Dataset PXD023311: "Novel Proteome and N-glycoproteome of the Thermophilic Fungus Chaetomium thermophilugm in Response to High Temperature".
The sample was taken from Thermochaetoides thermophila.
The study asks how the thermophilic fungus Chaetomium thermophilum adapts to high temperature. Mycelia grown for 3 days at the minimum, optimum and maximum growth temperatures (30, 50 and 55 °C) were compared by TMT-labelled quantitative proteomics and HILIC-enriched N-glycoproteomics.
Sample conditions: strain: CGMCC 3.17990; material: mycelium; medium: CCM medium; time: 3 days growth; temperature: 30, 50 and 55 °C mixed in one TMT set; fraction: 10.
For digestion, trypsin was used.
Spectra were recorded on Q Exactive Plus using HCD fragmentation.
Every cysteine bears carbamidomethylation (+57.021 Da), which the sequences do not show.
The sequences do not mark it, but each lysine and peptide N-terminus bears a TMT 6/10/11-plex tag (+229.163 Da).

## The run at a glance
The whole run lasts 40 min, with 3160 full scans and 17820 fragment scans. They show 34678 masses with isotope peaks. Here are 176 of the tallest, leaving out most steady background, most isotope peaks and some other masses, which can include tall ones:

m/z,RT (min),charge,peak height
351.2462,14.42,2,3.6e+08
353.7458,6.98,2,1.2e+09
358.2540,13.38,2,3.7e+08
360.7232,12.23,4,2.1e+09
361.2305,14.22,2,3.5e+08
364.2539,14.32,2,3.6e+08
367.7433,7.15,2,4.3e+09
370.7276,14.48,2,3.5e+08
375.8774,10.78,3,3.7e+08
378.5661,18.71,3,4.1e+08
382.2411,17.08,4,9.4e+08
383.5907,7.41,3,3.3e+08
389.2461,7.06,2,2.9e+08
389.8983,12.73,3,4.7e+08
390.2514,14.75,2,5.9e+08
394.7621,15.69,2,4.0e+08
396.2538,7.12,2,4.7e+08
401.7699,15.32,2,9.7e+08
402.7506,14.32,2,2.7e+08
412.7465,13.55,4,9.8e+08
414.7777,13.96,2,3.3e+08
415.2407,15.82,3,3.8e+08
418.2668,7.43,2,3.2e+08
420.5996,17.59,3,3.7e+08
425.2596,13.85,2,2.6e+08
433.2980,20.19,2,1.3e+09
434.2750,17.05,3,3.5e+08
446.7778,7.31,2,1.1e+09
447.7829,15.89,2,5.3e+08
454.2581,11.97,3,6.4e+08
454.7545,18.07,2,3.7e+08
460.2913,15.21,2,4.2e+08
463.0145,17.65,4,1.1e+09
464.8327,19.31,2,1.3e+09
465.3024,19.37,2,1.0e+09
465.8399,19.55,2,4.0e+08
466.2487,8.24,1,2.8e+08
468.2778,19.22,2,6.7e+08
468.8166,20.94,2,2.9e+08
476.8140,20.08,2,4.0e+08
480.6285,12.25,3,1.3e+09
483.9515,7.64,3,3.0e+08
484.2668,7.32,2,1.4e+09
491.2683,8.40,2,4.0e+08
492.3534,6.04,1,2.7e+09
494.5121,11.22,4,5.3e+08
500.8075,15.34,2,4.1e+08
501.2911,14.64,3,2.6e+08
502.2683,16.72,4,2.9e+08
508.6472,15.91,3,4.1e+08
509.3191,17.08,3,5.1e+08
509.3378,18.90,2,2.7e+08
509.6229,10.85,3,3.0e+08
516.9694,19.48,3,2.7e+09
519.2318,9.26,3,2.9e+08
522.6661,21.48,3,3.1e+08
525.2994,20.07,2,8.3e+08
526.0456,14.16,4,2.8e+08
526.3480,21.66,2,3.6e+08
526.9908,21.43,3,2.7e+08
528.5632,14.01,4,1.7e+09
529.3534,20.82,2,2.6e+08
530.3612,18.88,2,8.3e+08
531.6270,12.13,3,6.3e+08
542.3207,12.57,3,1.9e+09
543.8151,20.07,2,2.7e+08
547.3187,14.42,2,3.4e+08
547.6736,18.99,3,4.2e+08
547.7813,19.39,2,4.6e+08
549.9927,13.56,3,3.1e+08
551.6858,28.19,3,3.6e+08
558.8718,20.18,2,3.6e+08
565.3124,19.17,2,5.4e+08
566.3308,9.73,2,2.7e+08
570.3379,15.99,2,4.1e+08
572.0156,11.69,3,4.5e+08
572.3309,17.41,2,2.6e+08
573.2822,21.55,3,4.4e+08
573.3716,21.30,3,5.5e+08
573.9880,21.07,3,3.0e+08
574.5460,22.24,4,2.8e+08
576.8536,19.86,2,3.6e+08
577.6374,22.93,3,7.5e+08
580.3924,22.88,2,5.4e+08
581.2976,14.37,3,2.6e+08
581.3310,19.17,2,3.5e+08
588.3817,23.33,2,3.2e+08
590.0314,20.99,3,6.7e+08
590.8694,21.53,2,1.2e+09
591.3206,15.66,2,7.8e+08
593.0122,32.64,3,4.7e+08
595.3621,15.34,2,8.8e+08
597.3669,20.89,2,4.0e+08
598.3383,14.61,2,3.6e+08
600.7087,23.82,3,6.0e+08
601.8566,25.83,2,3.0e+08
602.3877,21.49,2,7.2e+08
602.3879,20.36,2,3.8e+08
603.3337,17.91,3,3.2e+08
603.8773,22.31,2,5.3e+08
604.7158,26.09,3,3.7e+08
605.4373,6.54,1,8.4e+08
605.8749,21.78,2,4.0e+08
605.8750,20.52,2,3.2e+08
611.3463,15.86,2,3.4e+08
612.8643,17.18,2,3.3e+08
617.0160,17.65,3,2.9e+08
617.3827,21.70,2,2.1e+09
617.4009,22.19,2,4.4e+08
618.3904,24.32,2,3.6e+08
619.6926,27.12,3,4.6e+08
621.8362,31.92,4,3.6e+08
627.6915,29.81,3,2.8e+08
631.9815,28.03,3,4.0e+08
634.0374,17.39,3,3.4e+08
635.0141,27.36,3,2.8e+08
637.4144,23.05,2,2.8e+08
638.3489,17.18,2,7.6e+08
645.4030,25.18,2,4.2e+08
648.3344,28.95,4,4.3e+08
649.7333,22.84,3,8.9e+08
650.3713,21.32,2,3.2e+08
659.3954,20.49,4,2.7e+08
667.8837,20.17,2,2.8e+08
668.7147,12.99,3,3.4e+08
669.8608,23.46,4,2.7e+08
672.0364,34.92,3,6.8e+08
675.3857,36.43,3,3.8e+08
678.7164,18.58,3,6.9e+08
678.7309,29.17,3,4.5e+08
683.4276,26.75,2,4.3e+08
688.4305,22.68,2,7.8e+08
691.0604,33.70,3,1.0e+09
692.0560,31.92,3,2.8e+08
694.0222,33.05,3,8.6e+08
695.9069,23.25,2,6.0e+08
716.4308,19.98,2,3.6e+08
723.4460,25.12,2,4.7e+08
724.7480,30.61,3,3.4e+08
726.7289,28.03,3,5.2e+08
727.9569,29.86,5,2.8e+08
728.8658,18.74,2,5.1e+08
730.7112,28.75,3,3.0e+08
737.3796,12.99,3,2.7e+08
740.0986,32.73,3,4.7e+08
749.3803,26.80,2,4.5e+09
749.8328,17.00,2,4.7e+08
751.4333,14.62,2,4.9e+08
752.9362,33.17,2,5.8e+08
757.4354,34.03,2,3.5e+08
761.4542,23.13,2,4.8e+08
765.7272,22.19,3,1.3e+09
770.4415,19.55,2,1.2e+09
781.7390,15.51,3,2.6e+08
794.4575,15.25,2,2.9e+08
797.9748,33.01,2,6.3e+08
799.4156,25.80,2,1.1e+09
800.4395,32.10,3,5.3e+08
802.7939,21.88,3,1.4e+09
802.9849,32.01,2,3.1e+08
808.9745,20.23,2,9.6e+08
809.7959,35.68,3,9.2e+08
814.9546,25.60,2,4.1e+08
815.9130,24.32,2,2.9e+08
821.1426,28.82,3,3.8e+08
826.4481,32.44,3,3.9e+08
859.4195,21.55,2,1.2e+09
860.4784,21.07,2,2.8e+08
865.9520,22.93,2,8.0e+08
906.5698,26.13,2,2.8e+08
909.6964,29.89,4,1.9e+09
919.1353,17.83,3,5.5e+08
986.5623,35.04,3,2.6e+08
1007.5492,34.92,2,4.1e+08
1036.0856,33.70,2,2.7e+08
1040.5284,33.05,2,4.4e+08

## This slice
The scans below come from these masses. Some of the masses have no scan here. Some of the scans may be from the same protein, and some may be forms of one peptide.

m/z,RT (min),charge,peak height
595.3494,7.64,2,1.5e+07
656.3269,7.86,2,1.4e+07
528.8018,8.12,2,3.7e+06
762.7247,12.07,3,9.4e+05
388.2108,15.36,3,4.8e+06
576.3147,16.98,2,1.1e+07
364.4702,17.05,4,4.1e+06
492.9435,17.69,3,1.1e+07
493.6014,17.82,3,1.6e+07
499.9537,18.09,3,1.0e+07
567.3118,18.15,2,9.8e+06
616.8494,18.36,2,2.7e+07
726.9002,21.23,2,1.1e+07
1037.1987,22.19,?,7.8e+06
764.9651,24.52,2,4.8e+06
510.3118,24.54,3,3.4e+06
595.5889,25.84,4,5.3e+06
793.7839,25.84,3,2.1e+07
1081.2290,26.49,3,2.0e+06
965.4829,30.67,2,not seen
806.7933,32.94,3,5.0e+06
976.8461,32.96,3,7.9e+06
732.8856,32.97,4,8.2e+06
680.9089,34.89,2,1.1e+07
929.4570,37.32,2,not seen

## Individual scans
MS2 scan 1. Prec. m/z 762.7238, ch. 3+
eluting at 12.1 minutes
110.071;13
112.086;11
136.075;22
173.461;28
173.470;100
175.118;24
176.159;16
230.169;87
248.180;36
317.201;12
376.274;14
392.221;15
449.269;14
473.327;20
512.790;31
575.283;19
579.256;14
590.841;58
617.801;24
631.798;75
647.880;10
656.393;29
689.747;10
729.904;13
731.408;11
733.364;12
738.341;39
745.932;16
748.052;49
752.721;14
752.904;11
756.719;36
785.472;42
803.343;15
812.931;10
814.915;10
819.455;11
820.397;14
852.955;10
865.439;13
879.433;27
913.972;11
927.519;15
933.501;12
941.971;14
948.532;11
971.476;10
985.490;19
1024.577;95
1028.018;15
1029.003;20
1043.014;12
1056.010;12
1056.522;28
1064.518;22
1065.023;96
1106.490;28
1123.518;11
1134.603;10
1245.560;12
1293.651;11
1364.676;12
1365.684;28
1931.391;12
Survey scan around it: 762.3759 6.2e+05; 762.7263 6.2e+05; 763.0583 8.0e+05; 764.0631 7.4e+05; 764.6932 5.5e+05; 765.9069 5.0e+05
Annotation: 112.086: Imm-R-NH3 | 175.118: y(1) | 230.169: tag ion | 317.201: b(1) | 512.790: y(10)++ | 590.841: y(11)++ | 631.798: b(11)++ | 731.408: y(7) | 733.364: b(6) | 756.719: parent-H2O+++ | 812.931: y(16)++ | 820.397: b(7) | 879.433: b(16)++ | 927.519: y(9) | 941.971: y(19)++ | 971.476: b(18)++ | 985.490: y(20)++ | 1024.577: y(10) | 1028.018: b(19)++ | 1056.522: b(20)++ | 1106.490: b(10) | 1245.560: b(11)-NH3
Rank 1: SSGNSASGNDRPPVTTPSLGR 0.99

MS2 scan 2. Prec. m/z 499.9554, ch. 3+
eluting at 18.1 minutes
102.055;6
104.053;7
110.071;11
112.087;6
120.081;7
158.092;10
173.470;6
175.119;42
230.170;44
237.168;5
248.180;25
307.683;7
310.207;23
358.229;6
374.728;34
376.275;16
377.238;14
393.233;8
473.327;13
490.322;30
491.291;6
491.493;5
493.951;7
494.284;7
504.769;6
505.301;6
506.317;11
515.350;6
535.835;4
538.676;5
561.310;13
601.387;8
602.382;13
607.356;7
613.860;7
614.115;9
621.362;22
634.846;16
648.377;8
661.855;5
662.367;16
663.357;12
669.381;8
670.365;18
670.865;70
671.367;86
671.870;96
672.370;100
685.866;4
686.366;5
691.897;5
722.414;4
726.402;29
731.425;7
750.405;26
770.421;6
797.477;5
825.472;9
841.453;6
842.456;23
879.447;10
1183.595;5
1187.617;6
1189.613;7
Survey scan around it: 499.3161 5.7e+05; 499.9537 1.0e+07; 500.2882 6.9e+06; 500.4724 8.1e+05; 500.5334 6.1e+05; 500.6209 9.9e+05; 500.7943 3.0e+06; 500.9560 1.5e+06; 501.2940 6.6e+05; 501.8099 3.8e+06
Annotation: 102.055: Imm-E | 104.053: Imm-M | 112.087: Imm-R-NH3 | 120.081: Imm-F | 158.092: y(1)-NH3 | 175.119: y(1) | 230.170: tag ion | 310.207: y(3)++ | 374.728: y(4)++ | 377.238: b(1) | 490.322: b(2) | 493.951: parent-H2O+++ | 494.284: parent-H2O+++ 13C | 504.769: y(6)++ | 515.350: y(2)-NH3 | 561.310: y(7)++ | 602.382: y(3)-NH3 | 621.362: b(3) | 662.367: b(7)++ | 722.414: a(4) | 731.425: y(4)-NH3 | 750.405: b(4) | 879.447: b(5)
Rank 1: FIMEESKR 0.99

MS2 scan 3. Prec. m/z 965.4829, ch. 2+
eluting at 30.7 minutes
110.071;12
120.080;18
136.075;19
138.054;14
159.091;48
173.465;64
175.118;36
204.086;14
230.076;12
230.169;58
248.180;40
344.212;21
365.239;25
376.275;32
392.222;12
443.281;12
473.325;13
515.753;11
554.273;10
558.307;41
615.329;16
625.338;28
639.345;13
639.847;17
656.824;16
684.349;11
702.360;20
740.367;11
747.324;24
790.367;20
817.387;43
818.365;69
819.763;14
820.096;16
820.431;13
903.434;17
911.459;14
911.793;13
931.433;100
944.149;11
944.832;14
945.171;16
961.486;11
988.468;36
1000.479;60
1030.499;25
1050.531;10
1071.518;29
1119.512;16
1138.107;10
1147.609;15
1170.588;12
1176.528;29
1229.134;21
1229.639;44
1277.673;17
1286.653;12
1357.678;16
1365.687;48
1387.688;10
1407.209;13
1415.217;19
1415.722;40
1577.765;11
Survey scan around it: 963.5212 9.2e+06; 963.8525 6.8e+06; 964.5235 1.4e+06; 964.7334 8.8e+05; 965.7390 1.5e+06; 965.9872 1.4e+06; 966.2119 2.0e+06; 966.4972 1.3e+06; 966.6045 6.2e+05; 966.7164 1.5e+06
Annotation: nothing assigned
Rank 1: no peptide assigned

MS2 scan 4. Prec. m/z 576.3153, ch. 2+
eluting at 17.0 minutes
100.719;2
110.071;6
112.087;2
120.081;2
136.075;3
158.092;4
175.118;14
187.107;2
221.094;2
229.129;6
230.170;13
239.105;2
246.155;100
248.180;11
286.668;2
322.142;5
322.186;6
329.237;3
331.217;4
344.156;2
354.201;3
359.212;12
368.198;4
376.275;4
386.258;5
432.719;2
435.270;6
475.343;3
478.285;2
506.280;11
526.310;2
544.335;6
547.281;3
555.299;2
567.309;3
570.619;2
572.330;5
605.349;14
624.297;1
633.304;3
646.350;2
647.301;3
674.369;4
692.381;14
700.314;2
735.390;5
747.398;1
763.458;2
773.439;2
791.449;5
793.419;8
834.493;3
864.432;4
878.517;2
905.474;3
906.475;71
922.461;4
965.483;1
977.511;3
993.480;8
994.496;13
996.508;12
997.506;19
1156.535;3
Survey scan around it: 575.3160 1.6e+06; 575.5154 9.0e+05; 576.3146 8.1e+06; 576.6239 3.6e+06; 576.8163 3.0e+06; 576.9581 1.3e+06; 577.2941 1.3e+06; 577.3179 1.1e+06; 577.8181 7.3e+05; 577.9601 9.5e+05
Annotation: 112.087: Imm-R-NH3 | 120.081: Imm-F | 158.092: y(1)-NH3 | 175.118: y(1) | 187.107: int. VS | 229.129: y(2)-NH3 | 230.170: tag ion | 246.155: y(2) | 331.217: a(1) | 344.156: y(3)-NH3 | 359.212: b(1) | 478.285: a(2) | 506.280: b(2) | 547.281: y(5) | 567.309: parent-H2O++ | 605.349: b(3) | 646.350: y(6) | 674.369: b(4)-H2O | 692.381: b(4) | 763.458: a(5) | 773.439: b(5)-H2O | 791.449: b(5) | 793.419: y(7) | 906.475: b(6) | 977.511: b(7)
Rank 1: EFVSVDAR 0.99

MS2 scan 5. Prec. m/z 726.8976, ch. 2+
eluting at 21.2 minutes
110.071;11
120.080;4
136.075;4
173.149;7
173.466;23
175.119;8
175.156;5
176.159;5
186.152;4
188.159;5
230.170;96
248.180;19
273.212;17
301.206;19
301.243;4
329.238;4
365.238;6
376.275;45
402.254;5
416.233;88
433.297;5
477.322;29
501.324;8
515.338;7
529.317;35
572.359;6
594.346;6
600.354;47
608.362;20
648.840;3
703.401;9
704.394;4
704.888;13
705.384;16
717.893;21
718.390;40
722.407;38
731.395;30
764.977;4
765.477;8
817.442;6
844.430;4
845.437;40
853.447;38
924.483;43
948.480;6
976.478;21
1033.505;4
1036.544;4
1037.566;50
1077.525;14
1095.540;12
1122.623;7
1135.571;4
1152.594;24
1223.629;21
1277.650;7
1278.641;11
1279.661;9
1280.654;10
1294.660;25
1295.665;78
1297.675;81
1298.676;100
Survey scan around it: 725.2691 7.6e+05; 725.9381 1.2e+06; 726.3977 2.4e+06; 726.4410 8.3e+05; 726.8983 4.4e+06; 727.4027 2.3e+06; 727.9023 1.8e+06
Annotation: 230.170: tag ion | 273.212: a(1) | 301.206: b(1) | 376.275: y(1) | 416.233: b(2) | 477.322: y(2) | 501.324: a(3) | 529.317: b(3) | 572.359: a(4) | 600.354: b(4) | 608.362: y(3) | 703.401: a(5) | 704.394: y(4)-H2O | 705.384: y(4)-NH3 | 717.893: parent-H2O++ | 718.390: parent-NH3++ | 722.407: y(4) | 731.395: b(5) | 817.442: a(6) | 845.437: b(6) | 853.447: y(5) | 924.483: y(6) | 948.480: a(7) | 976.478: b(7) | 1037.566: y(7) | 1077.525: b(8) | 1135.571: y(8)-NH3 | 1152.594: y(8)
Rank 1: ADLAMNMTK 0.99

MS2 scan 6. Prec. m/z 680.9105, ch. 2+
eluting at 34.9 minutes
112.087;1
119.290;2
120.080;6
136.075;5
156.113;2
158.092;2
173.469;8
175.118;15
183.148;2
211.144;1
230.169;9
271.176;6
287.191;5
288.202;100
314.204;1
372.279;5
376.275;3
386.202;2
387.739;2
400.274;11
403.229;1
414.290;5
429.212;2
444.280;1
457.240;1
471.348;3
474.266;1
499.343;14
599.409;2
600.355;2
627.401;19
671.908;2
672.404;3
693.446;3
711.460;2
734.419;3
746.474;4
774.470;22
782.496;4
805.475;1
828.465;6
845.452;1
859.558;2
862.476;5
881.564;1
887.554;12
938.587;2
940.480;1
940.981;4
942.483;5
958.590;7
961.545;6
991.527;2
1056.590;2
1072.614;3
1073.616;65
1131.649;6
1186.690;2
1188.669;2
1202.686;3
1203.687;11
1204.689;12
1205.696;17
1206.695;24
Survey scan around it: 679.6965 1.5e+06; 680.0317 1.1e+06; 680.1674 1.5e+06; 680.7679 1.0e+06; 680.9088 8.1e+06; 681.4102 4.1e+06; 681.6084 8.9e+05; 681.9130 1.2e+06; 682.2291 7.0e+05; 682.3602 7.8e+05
Annotation: 112.087: Imm-R-NH3 | 120.080: Imm-F | 158.092: y(1)-NH3 | 175.118: y(1) | 230.169: tag ion | 271.176: y(2)-NH3 | 287.191: b(1) | 288.202: y(2) | 372.279: a(2) | 386.202: y(3)-NH3 | 400.274: b(2) | 403.229: y(3) | 457.240: y(4)-NH3 | 471.348: a(3) | 474.266: y(4) | 499.343: b(3) | 599.409: a(4) | 627.401: b(4) | 671.908: parent-H2O++ | 672.404: parent-H2O++ 13C | 734.419: y(6) | 746.474: a(5) | 774.470: b(5) | 845.452: y(7)-NH3 | 859.558: a(6) | 862.476: y(7) | 887.554: b(6) | 958.590: b(7) | 961.545: y(8) | 1056.590: b(8)-NH3 | 1073.616: b(8) | 1186.690: b(9)
Rank 1: GLVQFIADLR 0.99

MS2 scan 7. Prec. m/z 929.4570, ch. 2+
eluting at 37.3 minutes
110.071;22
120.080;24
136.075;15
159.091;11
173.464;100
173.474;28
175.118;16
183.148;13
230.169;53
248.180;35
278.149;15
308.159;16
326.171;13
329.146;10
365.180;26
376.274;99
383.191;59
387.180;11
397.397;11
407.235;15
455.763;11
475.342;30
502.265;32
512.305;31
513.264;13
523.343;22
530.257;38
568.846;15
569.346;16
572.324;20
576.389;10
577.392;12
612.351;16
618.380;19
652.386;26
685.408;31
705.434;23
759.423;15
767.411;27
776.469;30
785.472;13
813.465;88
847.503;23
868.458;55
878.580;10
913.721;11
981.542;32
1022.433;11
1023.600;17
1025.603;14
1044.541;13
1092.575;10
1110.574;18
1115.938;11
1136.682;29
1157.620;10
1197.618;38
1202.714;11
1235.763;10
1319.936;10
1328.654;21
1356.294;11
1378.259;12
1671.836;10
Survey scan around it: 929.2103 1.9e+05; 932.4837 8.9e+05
Annotation: nothing assigned
Rank 1: unassigned
A peptide near this m/z would explain some peaks: ENVLQPLLVSTSAIELAAETVK/3 at m/z 928.54, with 376.274: y(1) | 475.342: y(2) | 572.324: b(3) | 576.389: y(3) | 685.408: b(4) | 705.434: y(4) | 776.469: y(5) | 813.465: b(5) | 847.503: y(6) | 1023.600: b(7) | 1136.682: b(8) | 1202.714: y(9) | 1235.763: b(9)

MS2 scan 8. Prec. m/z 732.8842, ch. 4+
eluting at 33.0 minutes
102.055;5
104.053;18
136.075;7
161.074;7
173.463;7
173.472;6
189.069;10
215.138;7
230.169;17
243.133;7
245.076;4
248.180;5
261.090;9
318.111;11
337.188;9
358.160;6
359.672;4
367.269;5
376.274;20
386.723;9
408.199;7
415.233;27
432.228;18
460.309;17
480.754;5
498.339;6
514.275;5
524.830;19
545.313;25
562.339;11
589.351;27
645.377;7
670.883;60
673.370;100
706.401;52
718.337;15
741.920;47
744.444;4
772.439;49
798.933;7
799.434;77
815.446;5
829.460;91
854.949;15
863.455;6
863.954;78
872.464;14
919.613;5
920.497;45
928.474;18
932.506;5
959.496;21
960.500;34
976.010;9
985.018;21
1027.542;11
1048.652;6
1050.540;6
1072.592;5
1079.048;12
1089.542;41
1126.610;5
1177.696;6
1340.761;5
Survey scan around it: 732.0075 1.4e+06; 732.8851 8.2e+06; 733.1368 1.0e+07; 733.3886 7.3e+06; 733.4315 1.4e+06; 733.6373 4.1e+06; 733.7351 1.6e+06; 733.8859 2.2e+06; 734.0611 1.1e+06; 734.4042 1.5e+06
Annotation: 102.055: Imm-E | 104.053: Imm-M | 136.075: Imm-Y | 161.074: int. GM-CO | 189.069: int. GM | 215.138: int. EL-CO | 230.169: tag ion | 243.133: int. EL | 245.076: int. ED | 261.090: int. ME | 318.111: int. GME | 358.160: int. LED | 367.269: y(2)++ | 376.274: y(1) | 432.228: b(2) | 460.309: y(3)++ | 524.830: y(4)++ | 545.313: b(3) | 589.351: y(5)++ | 645.377: a(4) | 670.883: y(6)++ | 673.370: b(4) | 706.401: y(7)++ | 741.920: y(8)++ | 744.444: a(5) | 772.439: b(5) | 799.434: y(9)++ | 829.460: b(6) | 854.949: y(10)-H2O++ | 863.954: y(10)++ | 919.613: y(3) | 920.497: y(11)++ | 932.506: a(7) | 960.500: b(7) | 976.010: y(12)-H2O++ | 985.018: y(12)++ | 1048.652: y(4) | 1050.540: y(13)++ | 1079.048: y(14)++ | 1089.542: b(8) | 1177.696: y(5) | 1340.761: y(6)
Rank 1: SDLQVGMELEDAAYEEWKK 0.99
Apparently also in the isolation window: ENNMPIVVLSGGMEPIIR/3 at m/z 733.40, with 498.339: y(4) | 718.337: b(4) | 815.446: y(7) | 872.464: y(8) | 928.474: b(6) | 959.496: y(9) | 1027.542: b(7) | 1126.610: b(8)

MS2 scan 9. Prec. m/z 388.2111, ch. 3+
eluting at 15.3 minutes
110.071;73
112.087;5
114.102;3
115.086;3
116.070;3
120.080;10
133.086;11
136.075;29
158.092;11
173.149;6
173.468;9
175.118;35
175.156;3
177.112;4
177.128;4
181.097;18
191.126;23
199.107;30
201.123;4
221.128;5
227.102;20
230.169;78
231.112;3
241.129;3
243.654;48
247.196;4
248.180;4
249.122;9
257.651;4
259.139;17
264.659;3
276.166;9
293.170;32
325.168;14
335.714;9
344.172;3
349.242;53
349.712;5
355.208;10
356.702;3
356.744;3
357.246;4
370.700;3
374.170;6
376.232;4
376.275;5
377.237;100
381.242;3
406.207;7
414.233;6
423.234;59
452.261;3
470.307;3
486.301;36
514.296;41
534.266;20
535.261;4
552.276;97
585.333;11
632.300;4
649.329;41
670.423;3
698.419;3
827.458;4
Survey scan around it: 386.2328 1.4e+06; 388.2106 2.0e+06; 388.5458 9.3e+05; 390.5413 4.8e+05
Annotation: 110.071: Imm-H | 112.087: Imm-R-NH3 | 120.080: Imm-F | 158.092: y(1)-NH3 | 175.118: y(1) | 199.107: int. PE-CO | 221.128: int. FT-CO | 227.102: int. PE | 230.169: tag ion | 231.112: int. FT-H2O | 249.122: int. FT | 257.651: b(2)++ | 259.139: y(2)-NH3 | 276.166: y(2) | 325.168: y(5)++ | 349.242: a(1) | 370.700: b(4)++ | 374.170: int. PEF | 377.237: b(1) | 406.207: y(3)-NH3 | 423.234: y(3) | 486.301: a(2) | 514.296: b(2) | 534.266: y(4)-H2O | 552.276: y(4) | 632.300: y(5)-NH3 | 649.329: y(5)
Rank 1: FHPEFTR 0.99

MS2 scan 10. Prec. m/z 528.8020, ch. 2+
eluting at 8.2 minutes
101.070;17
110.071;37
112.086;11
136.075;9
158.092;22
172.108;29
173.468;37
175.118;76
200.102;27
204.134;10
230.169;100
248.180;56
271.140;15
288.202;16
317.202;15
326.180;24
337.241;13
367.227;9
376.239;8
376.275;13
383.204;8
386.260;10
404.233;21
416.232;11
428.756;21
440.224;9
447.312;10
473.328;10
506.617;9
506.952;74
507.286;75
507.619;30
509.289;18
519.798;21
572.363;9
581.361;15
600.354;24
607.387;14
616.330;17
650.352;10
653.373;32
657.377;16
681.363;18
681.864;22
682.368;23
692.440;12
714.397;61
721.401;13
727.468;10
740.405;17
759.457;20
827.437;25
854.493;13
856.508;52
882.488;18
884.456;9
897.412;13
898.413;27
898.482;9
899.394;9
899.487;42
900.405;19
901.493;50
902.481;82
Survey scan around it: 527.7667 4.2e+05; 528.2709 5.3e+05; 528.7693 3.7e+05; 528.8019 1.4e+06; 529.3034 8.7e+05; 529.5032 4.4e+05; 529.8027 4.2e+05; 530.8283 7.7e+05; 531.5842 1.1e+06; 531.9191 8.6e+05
Annotation: 112.086: Imm-R-NH3 | 158.092: y(1)-NH3 | 175.118: y(1) | 230.169: tag ion | 317.202: b(1) | 326.180: y(3)-NH3 | 376.239: a(2) | 383.204: y(4)-NH3 | 404.233: b(2) | 440.224: y(5)-NH3 | 519.798: parent-H2O++ | 572.363: a(4) | 600.354: b(4) | 653.373: y(7) | 657.377: b(5) | 714.397: b(6) | 740.405: y(8) | 854.493: a(8) | 882.488: b(8)
Rank 1: SSPVGGPAR 0.99

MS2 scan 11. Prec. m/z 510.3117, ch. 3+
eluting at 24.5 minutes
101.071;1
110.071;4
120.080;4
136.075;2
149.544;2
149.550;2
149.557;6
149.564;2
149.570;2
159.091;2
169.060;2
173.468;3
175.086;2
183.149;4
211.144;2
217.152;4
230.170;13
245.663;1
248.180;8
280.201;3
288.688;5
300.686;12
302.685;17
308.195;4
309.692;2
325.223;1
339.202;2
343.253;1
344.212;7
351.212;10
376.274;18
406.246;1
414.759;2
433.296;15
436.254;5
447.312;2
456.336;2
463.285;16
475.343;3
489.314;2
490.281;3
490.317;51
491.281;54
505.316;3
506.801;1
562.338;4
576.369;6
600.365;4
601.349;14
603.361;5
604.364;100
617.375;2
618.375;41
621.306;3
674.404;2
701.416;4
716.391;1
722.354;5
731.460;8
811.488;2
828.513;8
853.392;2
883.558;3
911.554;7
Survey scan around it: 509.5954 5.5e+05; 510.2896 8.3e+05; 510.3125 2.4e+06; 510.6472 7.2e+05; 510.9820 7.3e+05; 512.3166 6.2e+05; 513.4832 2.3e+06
Annotation: 101.071: Imm-Q | 120.080: Imm-F | 183.149: int. LP-CO | 211.144: int. LP | 217.152: y(2)++ | 230.170: tag ion | 245.663: y(3)++ | 308.195: int. LPP | 309.692: y(4)++ | 339.202: int. PIQ | 344.212: b(1) | 376.274: y(1) | 406.246: y(6)-NH3++ | 414.759: y(6)++ | 433.296: y(2) | 436.254: int. PPIQ | 463.285: y(7)++ | 490.317: y(3) | 491.281: b(2) | 576.369: a(3) | 600.365: y(4)-H2O | 601.349: y(4)-NH3 | 604.364: b(3) | 618.375: y(4) | 701.416: b(4) | 731.460: y(5) | 811.488: y(6)-NH3 | 828.513: y(6) | 883.558: a(6) | 911.554: b(6)
Rank 1: NFLPPIQGGK 0.99

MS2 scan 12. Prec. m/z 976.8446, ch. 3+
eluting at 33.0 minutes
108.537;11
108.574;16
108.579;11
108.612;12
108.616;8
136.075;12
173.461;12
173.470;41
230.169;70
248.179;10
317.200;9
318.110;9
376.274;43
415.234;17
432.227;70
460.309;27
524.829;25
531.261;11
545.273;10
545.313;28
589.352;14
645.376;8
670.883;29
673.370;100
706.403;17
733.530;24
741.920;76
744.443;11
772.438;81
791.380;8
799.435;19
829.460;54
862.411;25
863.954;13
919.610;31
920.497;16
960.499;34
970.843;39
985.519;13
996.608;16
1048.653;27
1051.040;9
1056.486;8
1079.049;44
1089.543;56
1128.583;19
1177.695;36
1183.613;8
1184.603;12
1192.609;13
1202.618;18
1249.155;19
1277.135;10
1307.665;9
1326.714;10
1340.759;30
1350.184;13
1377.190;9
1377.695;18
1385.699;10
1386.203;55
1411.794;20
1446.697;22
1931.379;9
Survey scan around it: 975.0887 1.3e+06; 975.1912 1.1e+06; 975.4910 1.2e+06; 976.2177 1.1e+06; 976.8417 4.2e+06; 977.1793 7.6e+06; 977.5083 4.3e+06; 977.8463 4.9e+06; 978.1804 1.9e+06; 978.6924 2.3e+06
The same neutral mass as scan 8, in a different charge state and at about the same time. Shared peaks include scan 8's y(6), y(6)++, y(7)++, y(8)++, y(9)++, y(10)++, y(11)++ and y(14)++.
Annotation: 136.075: Imm-Y | 230.169: tag ion | 317.200: b(1) | 318.110: int. GME | 376.274: y(1) | 432.227: b(2) | 460.309: y(3)++ | 524.829: y(4)++ | 545.313: b(3) | 589.352: y(5)++ | 645.376: a(4) | 670.883: y(6)++ | 673.370: b(4) | 706.403: y(7)++ | 733.530: y(2) | 741.920: y(8)++ | 744.443: a(5) | 772.438: b(5) | 799.435: y(9)++ | 829.460: b(6) | 863.954: y(10)++ | 919.610: y(3) | 920.497: y(11)++ | 960.499: b(7) | 970.843: parent-H2O+++ | 1048.653: y(4) | 1079.049: y(14)++ | 1089.543: b(8) | 1128.583: y(15)++ | 1177.695: y(5) | 1183.613: y(16)-H2O++ | 1192.609: y(16)++ | 1202.618: b(9) | 1249.155: y(17)++ | 1277.135: b(18)++ | 1340.759: y(6) | 1411.794: y(7) | 1446.697: b(11)
Rank 1: SDLQVGMELEDAAYEEWKK 0.99

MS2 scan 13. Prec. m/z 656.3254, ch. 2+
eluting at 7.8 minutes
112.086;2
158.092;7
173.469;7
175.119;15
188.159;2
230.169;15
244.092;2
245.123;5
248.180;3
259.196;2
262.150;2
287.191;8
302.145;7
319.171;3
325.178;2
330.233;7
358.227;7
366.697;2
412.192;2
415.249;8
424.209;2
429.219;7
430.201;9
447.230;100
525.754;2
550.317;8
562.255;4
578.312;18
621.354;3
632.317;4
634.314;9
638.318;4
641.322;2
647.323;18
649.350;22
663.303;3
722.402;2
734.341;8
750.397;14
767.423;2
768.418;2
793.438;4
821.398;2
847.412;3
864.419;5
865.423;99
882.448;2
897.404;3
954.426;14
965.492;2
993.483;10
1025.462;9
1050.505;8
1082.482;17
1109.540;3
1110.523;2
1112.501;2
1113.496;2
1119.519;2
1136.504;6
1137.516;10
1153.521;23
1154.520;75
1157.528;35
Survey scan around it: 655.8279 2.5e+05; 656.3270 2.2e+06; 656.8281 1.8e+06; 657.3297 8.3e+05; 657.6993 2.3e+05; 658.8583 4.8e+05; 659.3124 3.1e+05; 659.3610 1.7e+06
Annotation: 112.086: Imm-R-NH3 | 158.092: y(1)-NH3 | 175.119: y(1) | 230.169: tag ion | 244.092: int. DQ | 245.123: y(2)-NH3 | 259.196: a(1) | 262.150: y(2) | 287.191: b(1) | 302.145: y(3)-NH3 | 319.171: y(3) | 330.233: a(2) | 358.227: b(2) | 415.249: b(3) | 429.219: y(4)-H2O | 430.201: y(4)-NH3 | 447.230: y(4) | 550.317: a(4) | 562.255: y(5) | 578.312: b(4) | 621.354: a(5) | 647.323: parent-H2O++ | 649.350: b(5) | 663.303: y(6) | 722.402: a(6) | 734.341: y(7) | 750.397: b(6) | 847.412: b(7)-H2O | 865.423: b(7) | 897.404: y(8) | 954.426: y(9) | 965.492: a(8) | 993.483: b(8) | 1025.462: y(10) | 1050.505: b(9) | 1119.519: b(10)-H2O
Rank 1: GAGYATDQGSR 0.99

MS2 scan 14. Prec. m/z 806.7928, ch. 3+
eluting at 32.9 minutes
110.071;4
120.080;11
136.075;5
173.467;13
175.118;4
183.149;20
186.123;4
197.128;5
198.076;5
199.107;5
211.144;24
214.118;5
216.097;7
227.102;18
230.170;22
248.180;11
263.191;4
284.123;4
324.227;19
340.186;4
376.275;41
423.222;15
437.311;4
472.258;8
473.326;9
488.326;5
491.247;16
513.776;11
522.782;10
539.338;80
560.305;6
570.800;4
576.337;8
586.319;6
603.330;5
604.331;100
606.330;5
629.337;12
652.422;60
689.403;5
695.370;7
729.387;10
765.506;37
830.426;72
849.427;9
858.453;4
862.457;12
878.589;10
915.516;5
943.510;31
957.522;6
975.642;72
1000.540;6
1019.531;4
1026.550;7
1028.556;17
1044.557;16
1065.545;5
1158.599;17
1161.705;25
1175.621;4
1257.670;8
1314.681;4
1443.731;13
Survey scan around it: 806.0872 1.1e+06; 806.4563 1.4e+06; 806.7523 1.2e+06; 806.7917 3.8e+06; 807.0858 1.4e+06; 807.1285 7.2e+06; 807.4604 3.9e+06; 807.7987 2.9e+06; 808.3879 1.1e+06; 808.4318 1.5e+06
Annotation: 136.075: Imm-Y | 183.149: int. IP-CO | 186.123: int. NV-CO | 199.107: int. PE-CO | 211.144: int. IP | 214.118: int. NV | 216.097: int. TN | 227.102: int. PE | 230.170: tag ion | 284.123: int. GEP | 324.227: int. PLL | 340.186: int. IPE | 376.275: y(1) | 437.311: int. PLLI | 488.326: y(6)++ | 491.247: b(2) | 539.338: y(2) | 576.337: a(3) | 586.319: b(3)-H2O | 604.331: b(3) | 652.422: y(3) | 765.506: y(4) | 830.426: b(5) | 878.589: y(5) | 915.516: a(6) | 943.510: b(6) | 975.642: y(6) | 1026.550: b(7)-H2O | 1044.557: b(7) | 1158.599: b(8) | 1161.705: y(8) | 1257.670: b(9) | 1314.681: b(10) | 1443.731: b(11)
Rank 1: CTIPEITNVGEPLLIYK 0.99

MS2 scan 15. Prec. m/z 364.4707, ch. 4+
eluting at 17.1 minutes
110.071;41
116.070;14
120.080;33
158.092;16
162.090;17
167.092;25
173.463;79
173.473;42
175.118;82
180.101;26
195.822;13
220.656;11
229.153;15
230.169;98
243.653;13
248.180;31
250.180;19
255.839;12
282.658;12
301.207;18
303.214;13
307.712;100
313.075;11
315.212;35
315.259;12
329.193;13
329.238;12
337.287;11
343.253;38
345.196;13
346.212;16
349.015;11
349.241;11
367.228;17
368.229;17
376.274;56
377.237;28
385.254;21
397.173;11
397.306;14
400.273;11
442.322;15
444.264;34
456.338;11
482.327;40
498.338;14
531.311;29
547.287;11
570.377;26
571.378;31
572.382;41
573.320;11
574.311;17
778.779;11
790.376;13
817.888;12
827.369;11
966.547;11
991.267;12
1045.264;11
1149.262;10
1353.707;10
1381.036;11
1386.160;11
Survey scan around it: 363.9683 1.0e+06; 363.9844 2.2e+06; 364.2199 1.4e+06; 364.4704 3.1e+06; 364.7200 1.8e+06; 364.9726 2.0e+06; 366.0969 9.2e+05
Annotation: nothing assigned
Rank 1: no confident match

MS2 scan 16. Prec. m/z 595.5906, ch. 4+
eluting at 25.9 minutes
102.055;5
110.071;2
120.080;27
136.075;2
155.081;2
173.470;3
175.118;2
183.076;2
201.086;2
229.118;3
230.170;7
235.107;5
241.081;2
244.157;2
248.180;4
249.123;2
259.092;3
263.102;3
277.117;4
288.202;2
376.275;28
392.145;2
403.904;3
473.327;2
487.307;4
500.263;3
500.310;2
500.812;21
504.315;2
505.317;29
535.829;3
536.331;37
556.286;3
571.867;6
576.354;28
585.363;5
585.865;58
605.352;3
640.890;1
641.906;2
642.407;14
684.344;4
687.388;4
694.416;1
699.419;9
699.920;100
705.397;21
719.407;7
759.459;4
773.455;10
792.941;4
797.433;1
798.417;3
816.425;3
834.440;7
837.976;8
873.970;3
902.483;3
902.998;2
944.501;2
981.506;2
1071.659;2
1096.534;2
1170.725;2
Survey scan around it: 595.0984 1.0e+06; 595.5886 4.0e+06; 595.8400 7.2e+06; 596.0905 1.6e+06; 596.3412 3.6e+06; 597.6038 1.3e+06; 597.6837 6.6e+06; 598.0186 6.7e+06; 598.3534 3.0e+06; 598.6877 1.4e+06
Annotation: 102.055: Imm-E | 120.080: Imm-F | 183.076: int. EA-H2O | 201.086: int. EA | 229.118: int. ID | 230.170: tag ion | 235.107: int. DF-CO | 241.081: int. EE-H2O | 244.157: y(2)-H2O++ | 249.123: int. FE-CO | 259.092: int. EE | 263.102: int. DF | 277.117: int. FE | 376.275: y(1) | 392.145: int. DFE | 487.307: y(2)-H2O | 500.812: b(6)++ | 505.317: y(2) | 536.331: b(7)++ | 576.354: y(3) | 585.865: b(8)++ | 642.407: b(9)++ | 687.388: y(4)-H2O | 699.920: b(10)++ | 705.397: y(4) | 773.455: b(11)++ | 816.425: y(5)-H2O | 834.440: y(5) | 837.976: b(12)++ | 981.506: y(6) | 1071.659: b(7) | 1096.534: y(7) | 1170.725: b(8)
Rank 1: KLGAGDAVIDFEEAEK 0.99

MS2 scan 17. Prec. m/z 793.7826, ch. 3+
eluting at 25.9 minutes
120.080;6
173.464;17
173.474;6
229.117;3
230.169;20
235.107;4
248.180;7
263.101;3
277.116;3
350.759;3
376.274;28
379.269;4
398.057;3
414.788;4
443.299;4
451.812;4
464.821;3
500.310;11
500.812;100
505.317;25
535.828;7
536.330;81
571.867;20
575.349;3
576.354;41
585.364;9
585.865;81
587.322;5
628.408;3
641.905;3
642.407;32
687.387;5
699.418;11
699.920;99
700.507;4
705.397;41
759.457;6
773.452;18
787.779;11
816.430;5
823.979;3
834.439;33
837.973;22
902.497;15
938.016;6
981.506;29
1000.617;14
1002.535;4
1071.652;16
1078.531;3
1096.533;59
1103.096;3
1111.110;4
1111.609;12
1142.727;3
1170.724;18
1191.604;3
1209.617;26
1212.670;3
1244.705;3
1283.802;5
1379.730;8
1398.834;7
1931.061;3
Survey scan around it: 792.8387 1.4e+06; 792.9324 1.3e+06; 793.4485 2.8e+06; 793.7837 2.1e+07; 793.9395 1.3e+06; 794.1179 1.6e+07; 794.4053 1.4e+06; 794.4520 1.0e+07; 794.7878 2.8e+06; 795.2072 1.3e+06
Same neutral mass as scan 16, in a different charge state and at about the same time. Recurring here: scan 16's b(12)++, y(1), y(2), y(3), y(4), y(5), y(6) and y(7).
Annotation: 120.080: Imm-F | 229.117: int. ID | 230.169: tag ion | 235.107: int. DF-CO | 263.101: int. DF | 277.116: int. FE | 350.759: b(2)++ | 376.274: y(1) | 379.269: b(3)++ | 414.788: b(4)++ | 443.299: b(5)++ | 500.812: b(6)++ | 505.317: y(2) | 536.330: b(7)++ | 576.354: y(3) | 585.865: b(8)++ | 642.407: b(9)++ | 687.387: y(4)-H2O | 699.920: b(10)++ | 700.507: b(2) | 705.397: y(4) | 773.452: b(11)++ | 787.779: parent-H2O+++ | 816.430: y(5)-H2O | 834.439: y(5) | 837.973: b(12)++ | 902.497: b(13)++ | 938.016: b(14)++ | 981.506: y(6) | 1000.617: b(6) | 1002.535: b(15)++ | 1071.652: b(7) | 1078.531: y(7)-H2O | 1096.533: y(7) | 1142.727: a(8) | 1170.724: b(8) | 1191.604: y(8)-H2O | 1209.617: y(8) | 1283.802: b(9) | 1379.730: y(10) | 1398.834: b(10)
Rank 1: KLGAGDAVIDFEEAEK 0.99

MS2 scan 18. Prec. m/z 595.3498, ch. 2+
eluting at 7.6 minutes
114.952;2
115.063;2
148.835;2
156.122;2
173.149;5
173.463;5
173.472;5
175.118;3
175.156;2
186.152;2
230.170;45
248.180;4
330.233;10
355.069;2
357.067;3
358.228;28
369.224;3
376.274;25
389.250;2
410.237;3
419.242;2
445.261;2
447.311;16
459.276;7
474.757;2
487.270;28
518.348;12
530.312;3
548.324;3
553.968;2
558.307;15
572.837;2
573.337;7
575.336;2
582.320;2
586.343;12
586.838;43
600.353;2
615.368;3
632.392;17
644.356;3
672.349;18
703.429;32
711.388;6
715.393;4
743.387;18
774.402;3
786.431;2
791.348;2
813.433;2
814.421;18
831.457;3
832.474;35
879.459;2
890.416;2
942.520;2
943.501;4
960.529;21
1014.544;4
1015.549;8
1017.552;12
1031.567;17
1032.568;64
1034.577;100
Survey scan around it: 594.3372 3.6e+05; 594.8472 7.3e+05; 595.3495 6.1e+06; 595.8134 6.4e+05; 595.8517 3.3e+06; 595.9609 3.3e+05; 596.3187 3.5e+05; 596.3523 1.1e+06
Annotation: 230.170: tag ion | 330.233: a(1) | 358.228: b(1) | 376.274: y(1) | 447.311: y(2) | 459.276: a(2) | 487.270: b(2) | 518.348: y(3) | 530.312: a(3) | 558.307: b(3) | 586.343: parent-H2O++ | 586.838: parent-NH3++ | 615.368: y(4)-NH3 | 632.392: y(4) | 644.356: a(4) | 672.349: b(4) | 703.429: y(5) | 715.393: a(5) | 743.387: b(5) | 786.431: a(6) | 814.421: b(6) | 832.474: y(6)
Rank 1: QEANAAK 0.99

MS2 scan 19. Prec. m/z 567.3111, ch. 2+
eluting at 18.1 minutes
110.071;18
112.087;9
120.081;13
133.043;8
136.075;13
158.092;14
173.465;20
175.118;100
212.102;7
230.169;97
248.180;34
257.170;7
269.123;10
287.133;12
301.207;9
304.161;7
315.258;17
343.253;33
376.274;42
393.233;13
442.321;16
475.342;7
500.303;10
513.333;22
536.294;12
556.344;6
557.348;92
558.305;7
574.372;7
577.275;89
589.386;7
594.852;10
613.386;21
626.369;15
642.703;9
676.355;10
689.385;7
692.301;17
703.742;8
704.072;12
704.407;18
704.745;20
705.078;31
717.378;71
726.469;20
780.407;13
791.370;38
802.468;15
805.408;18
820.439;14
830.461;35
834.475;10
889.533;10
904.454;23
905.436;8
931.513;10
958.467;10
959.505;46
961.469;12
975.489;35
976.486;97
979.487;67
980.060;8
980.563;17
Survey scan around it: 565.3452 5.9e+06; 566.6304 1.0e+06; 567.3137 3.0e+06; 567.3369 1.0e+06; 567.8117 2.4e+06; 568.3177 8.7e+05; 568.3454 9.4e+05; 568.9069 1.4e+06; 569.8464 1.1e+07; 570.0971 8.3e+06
Annotation: 112.087: Imm-R-NH3 | 133.043: Imm-C(cam) | 158.092: y(1)-NH3 | 175.118: y(1) | 230.169: tag ion | 287.133: y(2)-NH3 | 304.161: y(2) | 315.258: a(1) | 343.253: b(1) | 442.321: b(2) | 557.348: b(3) | 558.305: parent-H2O++ | 577.275: y(4) | 689.385: a(4) | 692.301: y(5) | 717.378: b(4) | 791.370: y(6) | 802.468: a(5) | 830.461: b(5) | 931.513: a(6) | 959.505: b(6)
Rank 1: LVDCIER 0.99

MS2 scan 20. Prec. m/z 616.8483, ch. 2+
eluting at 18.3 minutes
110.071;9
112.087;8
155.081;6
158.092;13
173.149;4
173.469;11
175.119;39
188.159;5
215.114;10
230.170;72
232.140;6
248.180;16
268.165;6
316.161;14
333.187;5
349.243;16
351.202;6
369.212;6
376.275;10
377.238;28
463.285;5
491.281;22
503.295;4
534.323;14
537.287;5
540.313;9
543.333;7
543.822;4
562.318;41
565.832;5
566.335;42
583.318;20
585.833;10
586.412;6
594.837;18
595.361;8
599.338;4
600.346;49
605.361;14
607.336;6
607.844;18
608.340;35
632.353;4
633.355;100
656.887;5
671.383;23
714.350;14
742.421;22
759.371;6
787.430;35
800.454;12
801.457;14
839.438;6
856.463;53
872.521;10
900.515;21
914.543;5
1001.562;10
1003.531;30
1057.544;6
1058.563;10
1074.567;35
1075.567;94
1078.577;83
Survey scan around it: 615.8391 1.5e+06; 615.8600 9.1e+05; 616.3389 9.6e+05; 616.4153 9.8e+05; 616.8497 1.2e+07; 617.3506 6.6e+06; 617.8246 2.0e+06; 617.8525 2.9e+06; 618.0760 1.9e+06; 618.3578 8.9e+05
Annotation: 112.087: Imm-R-NH3 | 155.081: int. PG | 158.092: y(1)-NH3 | 175.119: y(1) | 215.114: y(2)-NH3 | 230.170: tag ion | 232.140: y(2) | 268.165: int. PGL | 316.161: y(3)-NH3 | 333.187: y(3) | 349.243: a(1) | 369.212: int. PGLT | 377.238: b(1) | 463.285: a(2) | 491.281: b(2) | 503.295: y(5) | 534.323: a(3) | 562.318: b(3) | 583.318: y(6)-NH3 | 600.346: y(6) | 605.361: a(4) | 607.844: parent-H2O++ | 608.340: parent-NH3++ | 633.355: b(4) | 671.383: y(7) | 742.421: y(8) | 787.430: b(6) | 839.438: y(9)-NH3 | 856.463: y(9) | 872.521: a(7) | 900.515: b(7) | 1001.562: b(8)
Rank 1: FNAAPGLTGR 0.99

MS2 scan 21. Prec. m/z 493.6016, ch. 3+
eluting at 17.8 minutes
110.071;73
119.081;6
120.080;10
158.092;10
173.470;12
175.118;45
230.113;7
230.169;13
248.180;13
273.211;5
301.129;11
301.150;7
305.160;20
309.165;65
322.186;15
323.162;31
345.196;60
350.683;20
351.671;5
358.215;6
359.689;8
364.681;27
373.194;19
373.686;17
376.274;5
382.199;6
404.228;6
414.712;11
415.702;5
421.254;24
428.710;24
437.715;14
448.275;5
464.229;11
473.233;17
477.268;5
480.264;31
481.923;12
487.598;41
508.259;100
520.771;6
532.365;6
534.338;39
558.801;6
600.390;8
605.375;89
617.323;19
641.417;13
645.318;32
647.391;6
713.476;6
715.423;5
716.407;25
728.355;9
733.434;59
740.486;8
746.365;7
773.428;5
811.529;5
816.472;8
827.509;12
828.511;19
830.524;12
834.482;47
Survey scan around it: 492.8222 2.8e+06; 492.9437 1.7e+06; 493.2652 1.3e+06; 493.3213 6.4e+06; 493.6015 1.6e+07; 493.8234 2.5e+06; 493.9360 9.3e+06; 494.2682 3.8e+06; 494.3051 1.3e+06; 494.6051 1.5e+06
Annotation: 110.071: Imm-H | 120.080: Imm-F | 158.092: y(1)-NH3 | 175.118: y(1) | 230.113: int. TQ | 230.169: tag ion | 301.129: int. YH | 301.150: int. TQA | 305.160: y(2)-NH3 | 322.186: y(2) | 323.162: b(3)++ | 345.196: b(1) | 364.681: b(4)-H2O++ | 373.686: b(4)++ | 404.228: y(3)-NH3 | 421.254: y(3) | 428.710: b(5)-H2O++ | 437.715: b(5)++ | 464.229: b(6)-H2O++ | 473.233: b(6)++ | 477.268: y(8)-H2O++ | 480.264: a(2) | 487.598: parent-H2O+++ | 508.259: b(2) | 520.771: b(7)-H2O++ | 534.338: y(4) | 558.801: y(9)-H2O++ | 605.375: y(5) | 617.323: a(3) | 645.318: b(3) | 716.407: y(6)-NH3 | 728.355: b(4)-H2O | 733.434: y(6) | 746.365: b(4) | 816.472: y(7)-H2O | 834.482: y(7)
Rank 1: DYHTQALVFR 0.99

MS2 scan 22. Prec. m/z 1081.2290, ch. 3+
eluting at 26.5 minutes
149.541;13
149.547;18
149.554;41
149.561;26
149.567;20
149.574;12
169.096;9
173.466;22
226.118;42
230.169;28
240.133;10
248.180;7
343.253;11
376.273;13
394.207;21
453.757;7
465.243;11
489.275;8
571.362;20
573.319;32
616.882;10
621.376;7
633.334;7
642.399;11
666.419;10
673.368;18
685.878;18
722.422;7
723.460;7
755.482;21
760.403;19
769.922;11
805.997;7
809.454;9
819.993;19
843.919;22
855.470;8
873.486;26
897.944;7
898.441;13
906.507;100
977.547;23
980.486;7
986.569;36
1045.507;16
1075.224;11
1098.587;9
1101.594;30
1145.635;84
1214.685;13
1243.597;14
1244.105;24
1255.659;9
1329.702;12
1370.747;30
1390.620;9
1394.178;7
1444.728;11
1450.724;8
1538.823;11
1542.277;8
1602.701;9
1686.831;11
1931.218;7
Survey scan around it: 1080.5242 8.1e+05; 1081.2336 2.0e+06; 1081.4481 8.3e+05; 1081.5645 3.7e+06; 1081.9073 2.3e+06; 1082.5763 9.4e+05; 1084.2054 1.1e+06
Annotation: 230.169: tag ion | 343.253: b(1) | 571.362: b(3) | 642.399: b(4) | 755.482: b(5) | 819.993: b(11)++ | 980.486: y(15)++ | 1045.507: y(9) | 1075.224: parent-NH3+++ | 1098.587: b(16)++ | 1243.597: y(20)++ | 1244.105: y(20)++ 13C | 1255.659: b(19)++ | 1390.620: y(12) | 1602.701: y(14)
Rank 1: ILDALPVSNEKPDTEDAENPQLMSR isolated at M+1 0.90

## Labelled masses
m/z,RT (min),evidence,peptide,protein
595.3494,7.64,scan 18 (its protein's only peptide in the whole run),QEANAAK,Putative ribosome associated protein (G0RYD6) (rests on one peptide)
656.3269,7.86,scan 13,GAGYATDQGSR,Putative GTP binding protein (G0S788)
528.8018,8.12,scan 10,SSPVGGPAR,G-protein coupled receptors family 2 profile 2 domain-containing protein (G0SC76)
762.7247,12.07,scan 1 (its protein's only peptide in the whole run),SSGNSASGNDRPPVTTPSLGR,Formin GTPase-binding domain-containing protein (G0SA24) (rests on one peptide)
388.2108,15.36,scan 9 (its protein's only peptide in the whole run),FHPEFTR,Zinc-finger domain-containing protein (G0S1V1) (rests on one peptide)
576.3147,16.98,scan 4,EFVSVDAR,G-protein coupled receptors family 2 profile 2 domain-containing protein (G0SC76)
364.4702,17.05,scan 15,not assigned,-
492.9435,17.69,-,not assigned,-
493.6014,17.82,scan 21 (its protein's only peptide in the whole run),DYHTQALVFR,nicotinate phosphoribosyltransferase (G0SCT6) (rests on one peptide)
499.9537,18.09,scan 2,FIMEESKR,Tyrosine--tRNA ligase (G0SD63)
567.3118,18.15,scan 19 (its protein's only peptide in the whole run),LVDCIER,RNA helicase (G0SBQ7) (rests on one peptide)
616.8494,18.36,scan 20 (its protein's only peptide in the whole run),FNAAPGLTGR,Splicing factor 3a subunit 2-like protein (G0S6H7) (rests on one peptide)
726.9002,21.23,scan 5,ADLAMNMTK,Tyrosine--tRNA ligase (G0SD63)
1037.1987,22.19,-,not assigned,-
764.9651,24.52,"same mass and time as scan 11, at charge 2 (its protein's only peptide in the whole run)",NFLPPIQGGK,Delta 8-(E)-sphingolipid desaturase (G0SB19) (rests on one peptide)
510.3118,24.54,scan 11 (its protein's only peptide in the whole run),NFLPPIQGGK,Delta 8-(E)-sphingolipid desaturase (G0SB19) (rests on one peptide)
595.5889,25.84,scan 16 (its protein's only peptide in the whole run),KLGAGDAVIDFEEAEK,ARF GTPase activator-like protein (G0S3T9) (rests on one peptide)
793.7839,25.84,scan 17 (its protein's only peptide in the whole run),KLGAGDAVIDFEEAEK,ARF GTPase activator-like protein (G0S3T9) (rests on one peptide)
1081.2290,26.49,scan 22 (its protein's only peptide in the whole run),ILDALPVSNEKPDTEDAENPQLMSR isolated at M+1,RNA helicase (G0SBQ7) (rests on one peptide)
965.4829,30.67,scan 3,not assigned,-
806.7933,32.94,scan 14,CTIPEITNVGEPLLIYK,Putative GTP binding protein (G0S788)
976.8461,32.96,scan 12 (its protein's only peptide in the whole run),SDLQVGMELEDAAYEEWKK,"37S ribosomal protein S25, mitochondrial (G0RZ20) (rests on one peptide)"
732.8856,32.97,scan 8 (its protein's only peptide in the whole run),SDLQVGMELEDAAYEEWKK,"37S ribosomal protein S25, mitochondrial (G0RZ20) (rests on one peptide)"
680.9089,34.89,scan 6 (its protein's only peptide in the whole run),GLVQFIADLR,AP-2 complex subunit alpha (G0RY58) (rests on one peptide)
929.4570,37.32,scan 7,not assigned,-

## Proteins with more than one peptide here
- Scans 2 and 5: 2 peptides of Tyrosine--tRNA ligase (CTHT_0059090, G0SD63, Chaetomium thermophilum). These scans cover residues 157-165 and 591-598 of its 648 residues.
- Scans 4 and 10: 2 peptides of G-protein coupled receptors family 2 profile 2 domain-containing protein (CTHT_0056220, G0SC76, Chaetomium thermophilum). These scans cover residues 387-394 and 435-443 of its 522 residues.
- Scans 13 and 14: 2 peptides of Putative GTP binding protein (CTHT_0027820, G0S788, Chaetomium thermophilum). These scans cover residues 87-97 and 292-308 of its 310 residues.
- Scans 19 and 22: 2 peptides of RNA helicase (CTHT_0054430, G0SBQ7, Chaetomium thermophilum). These scans cover residues 413-419 and 450-474 of its 709 residues.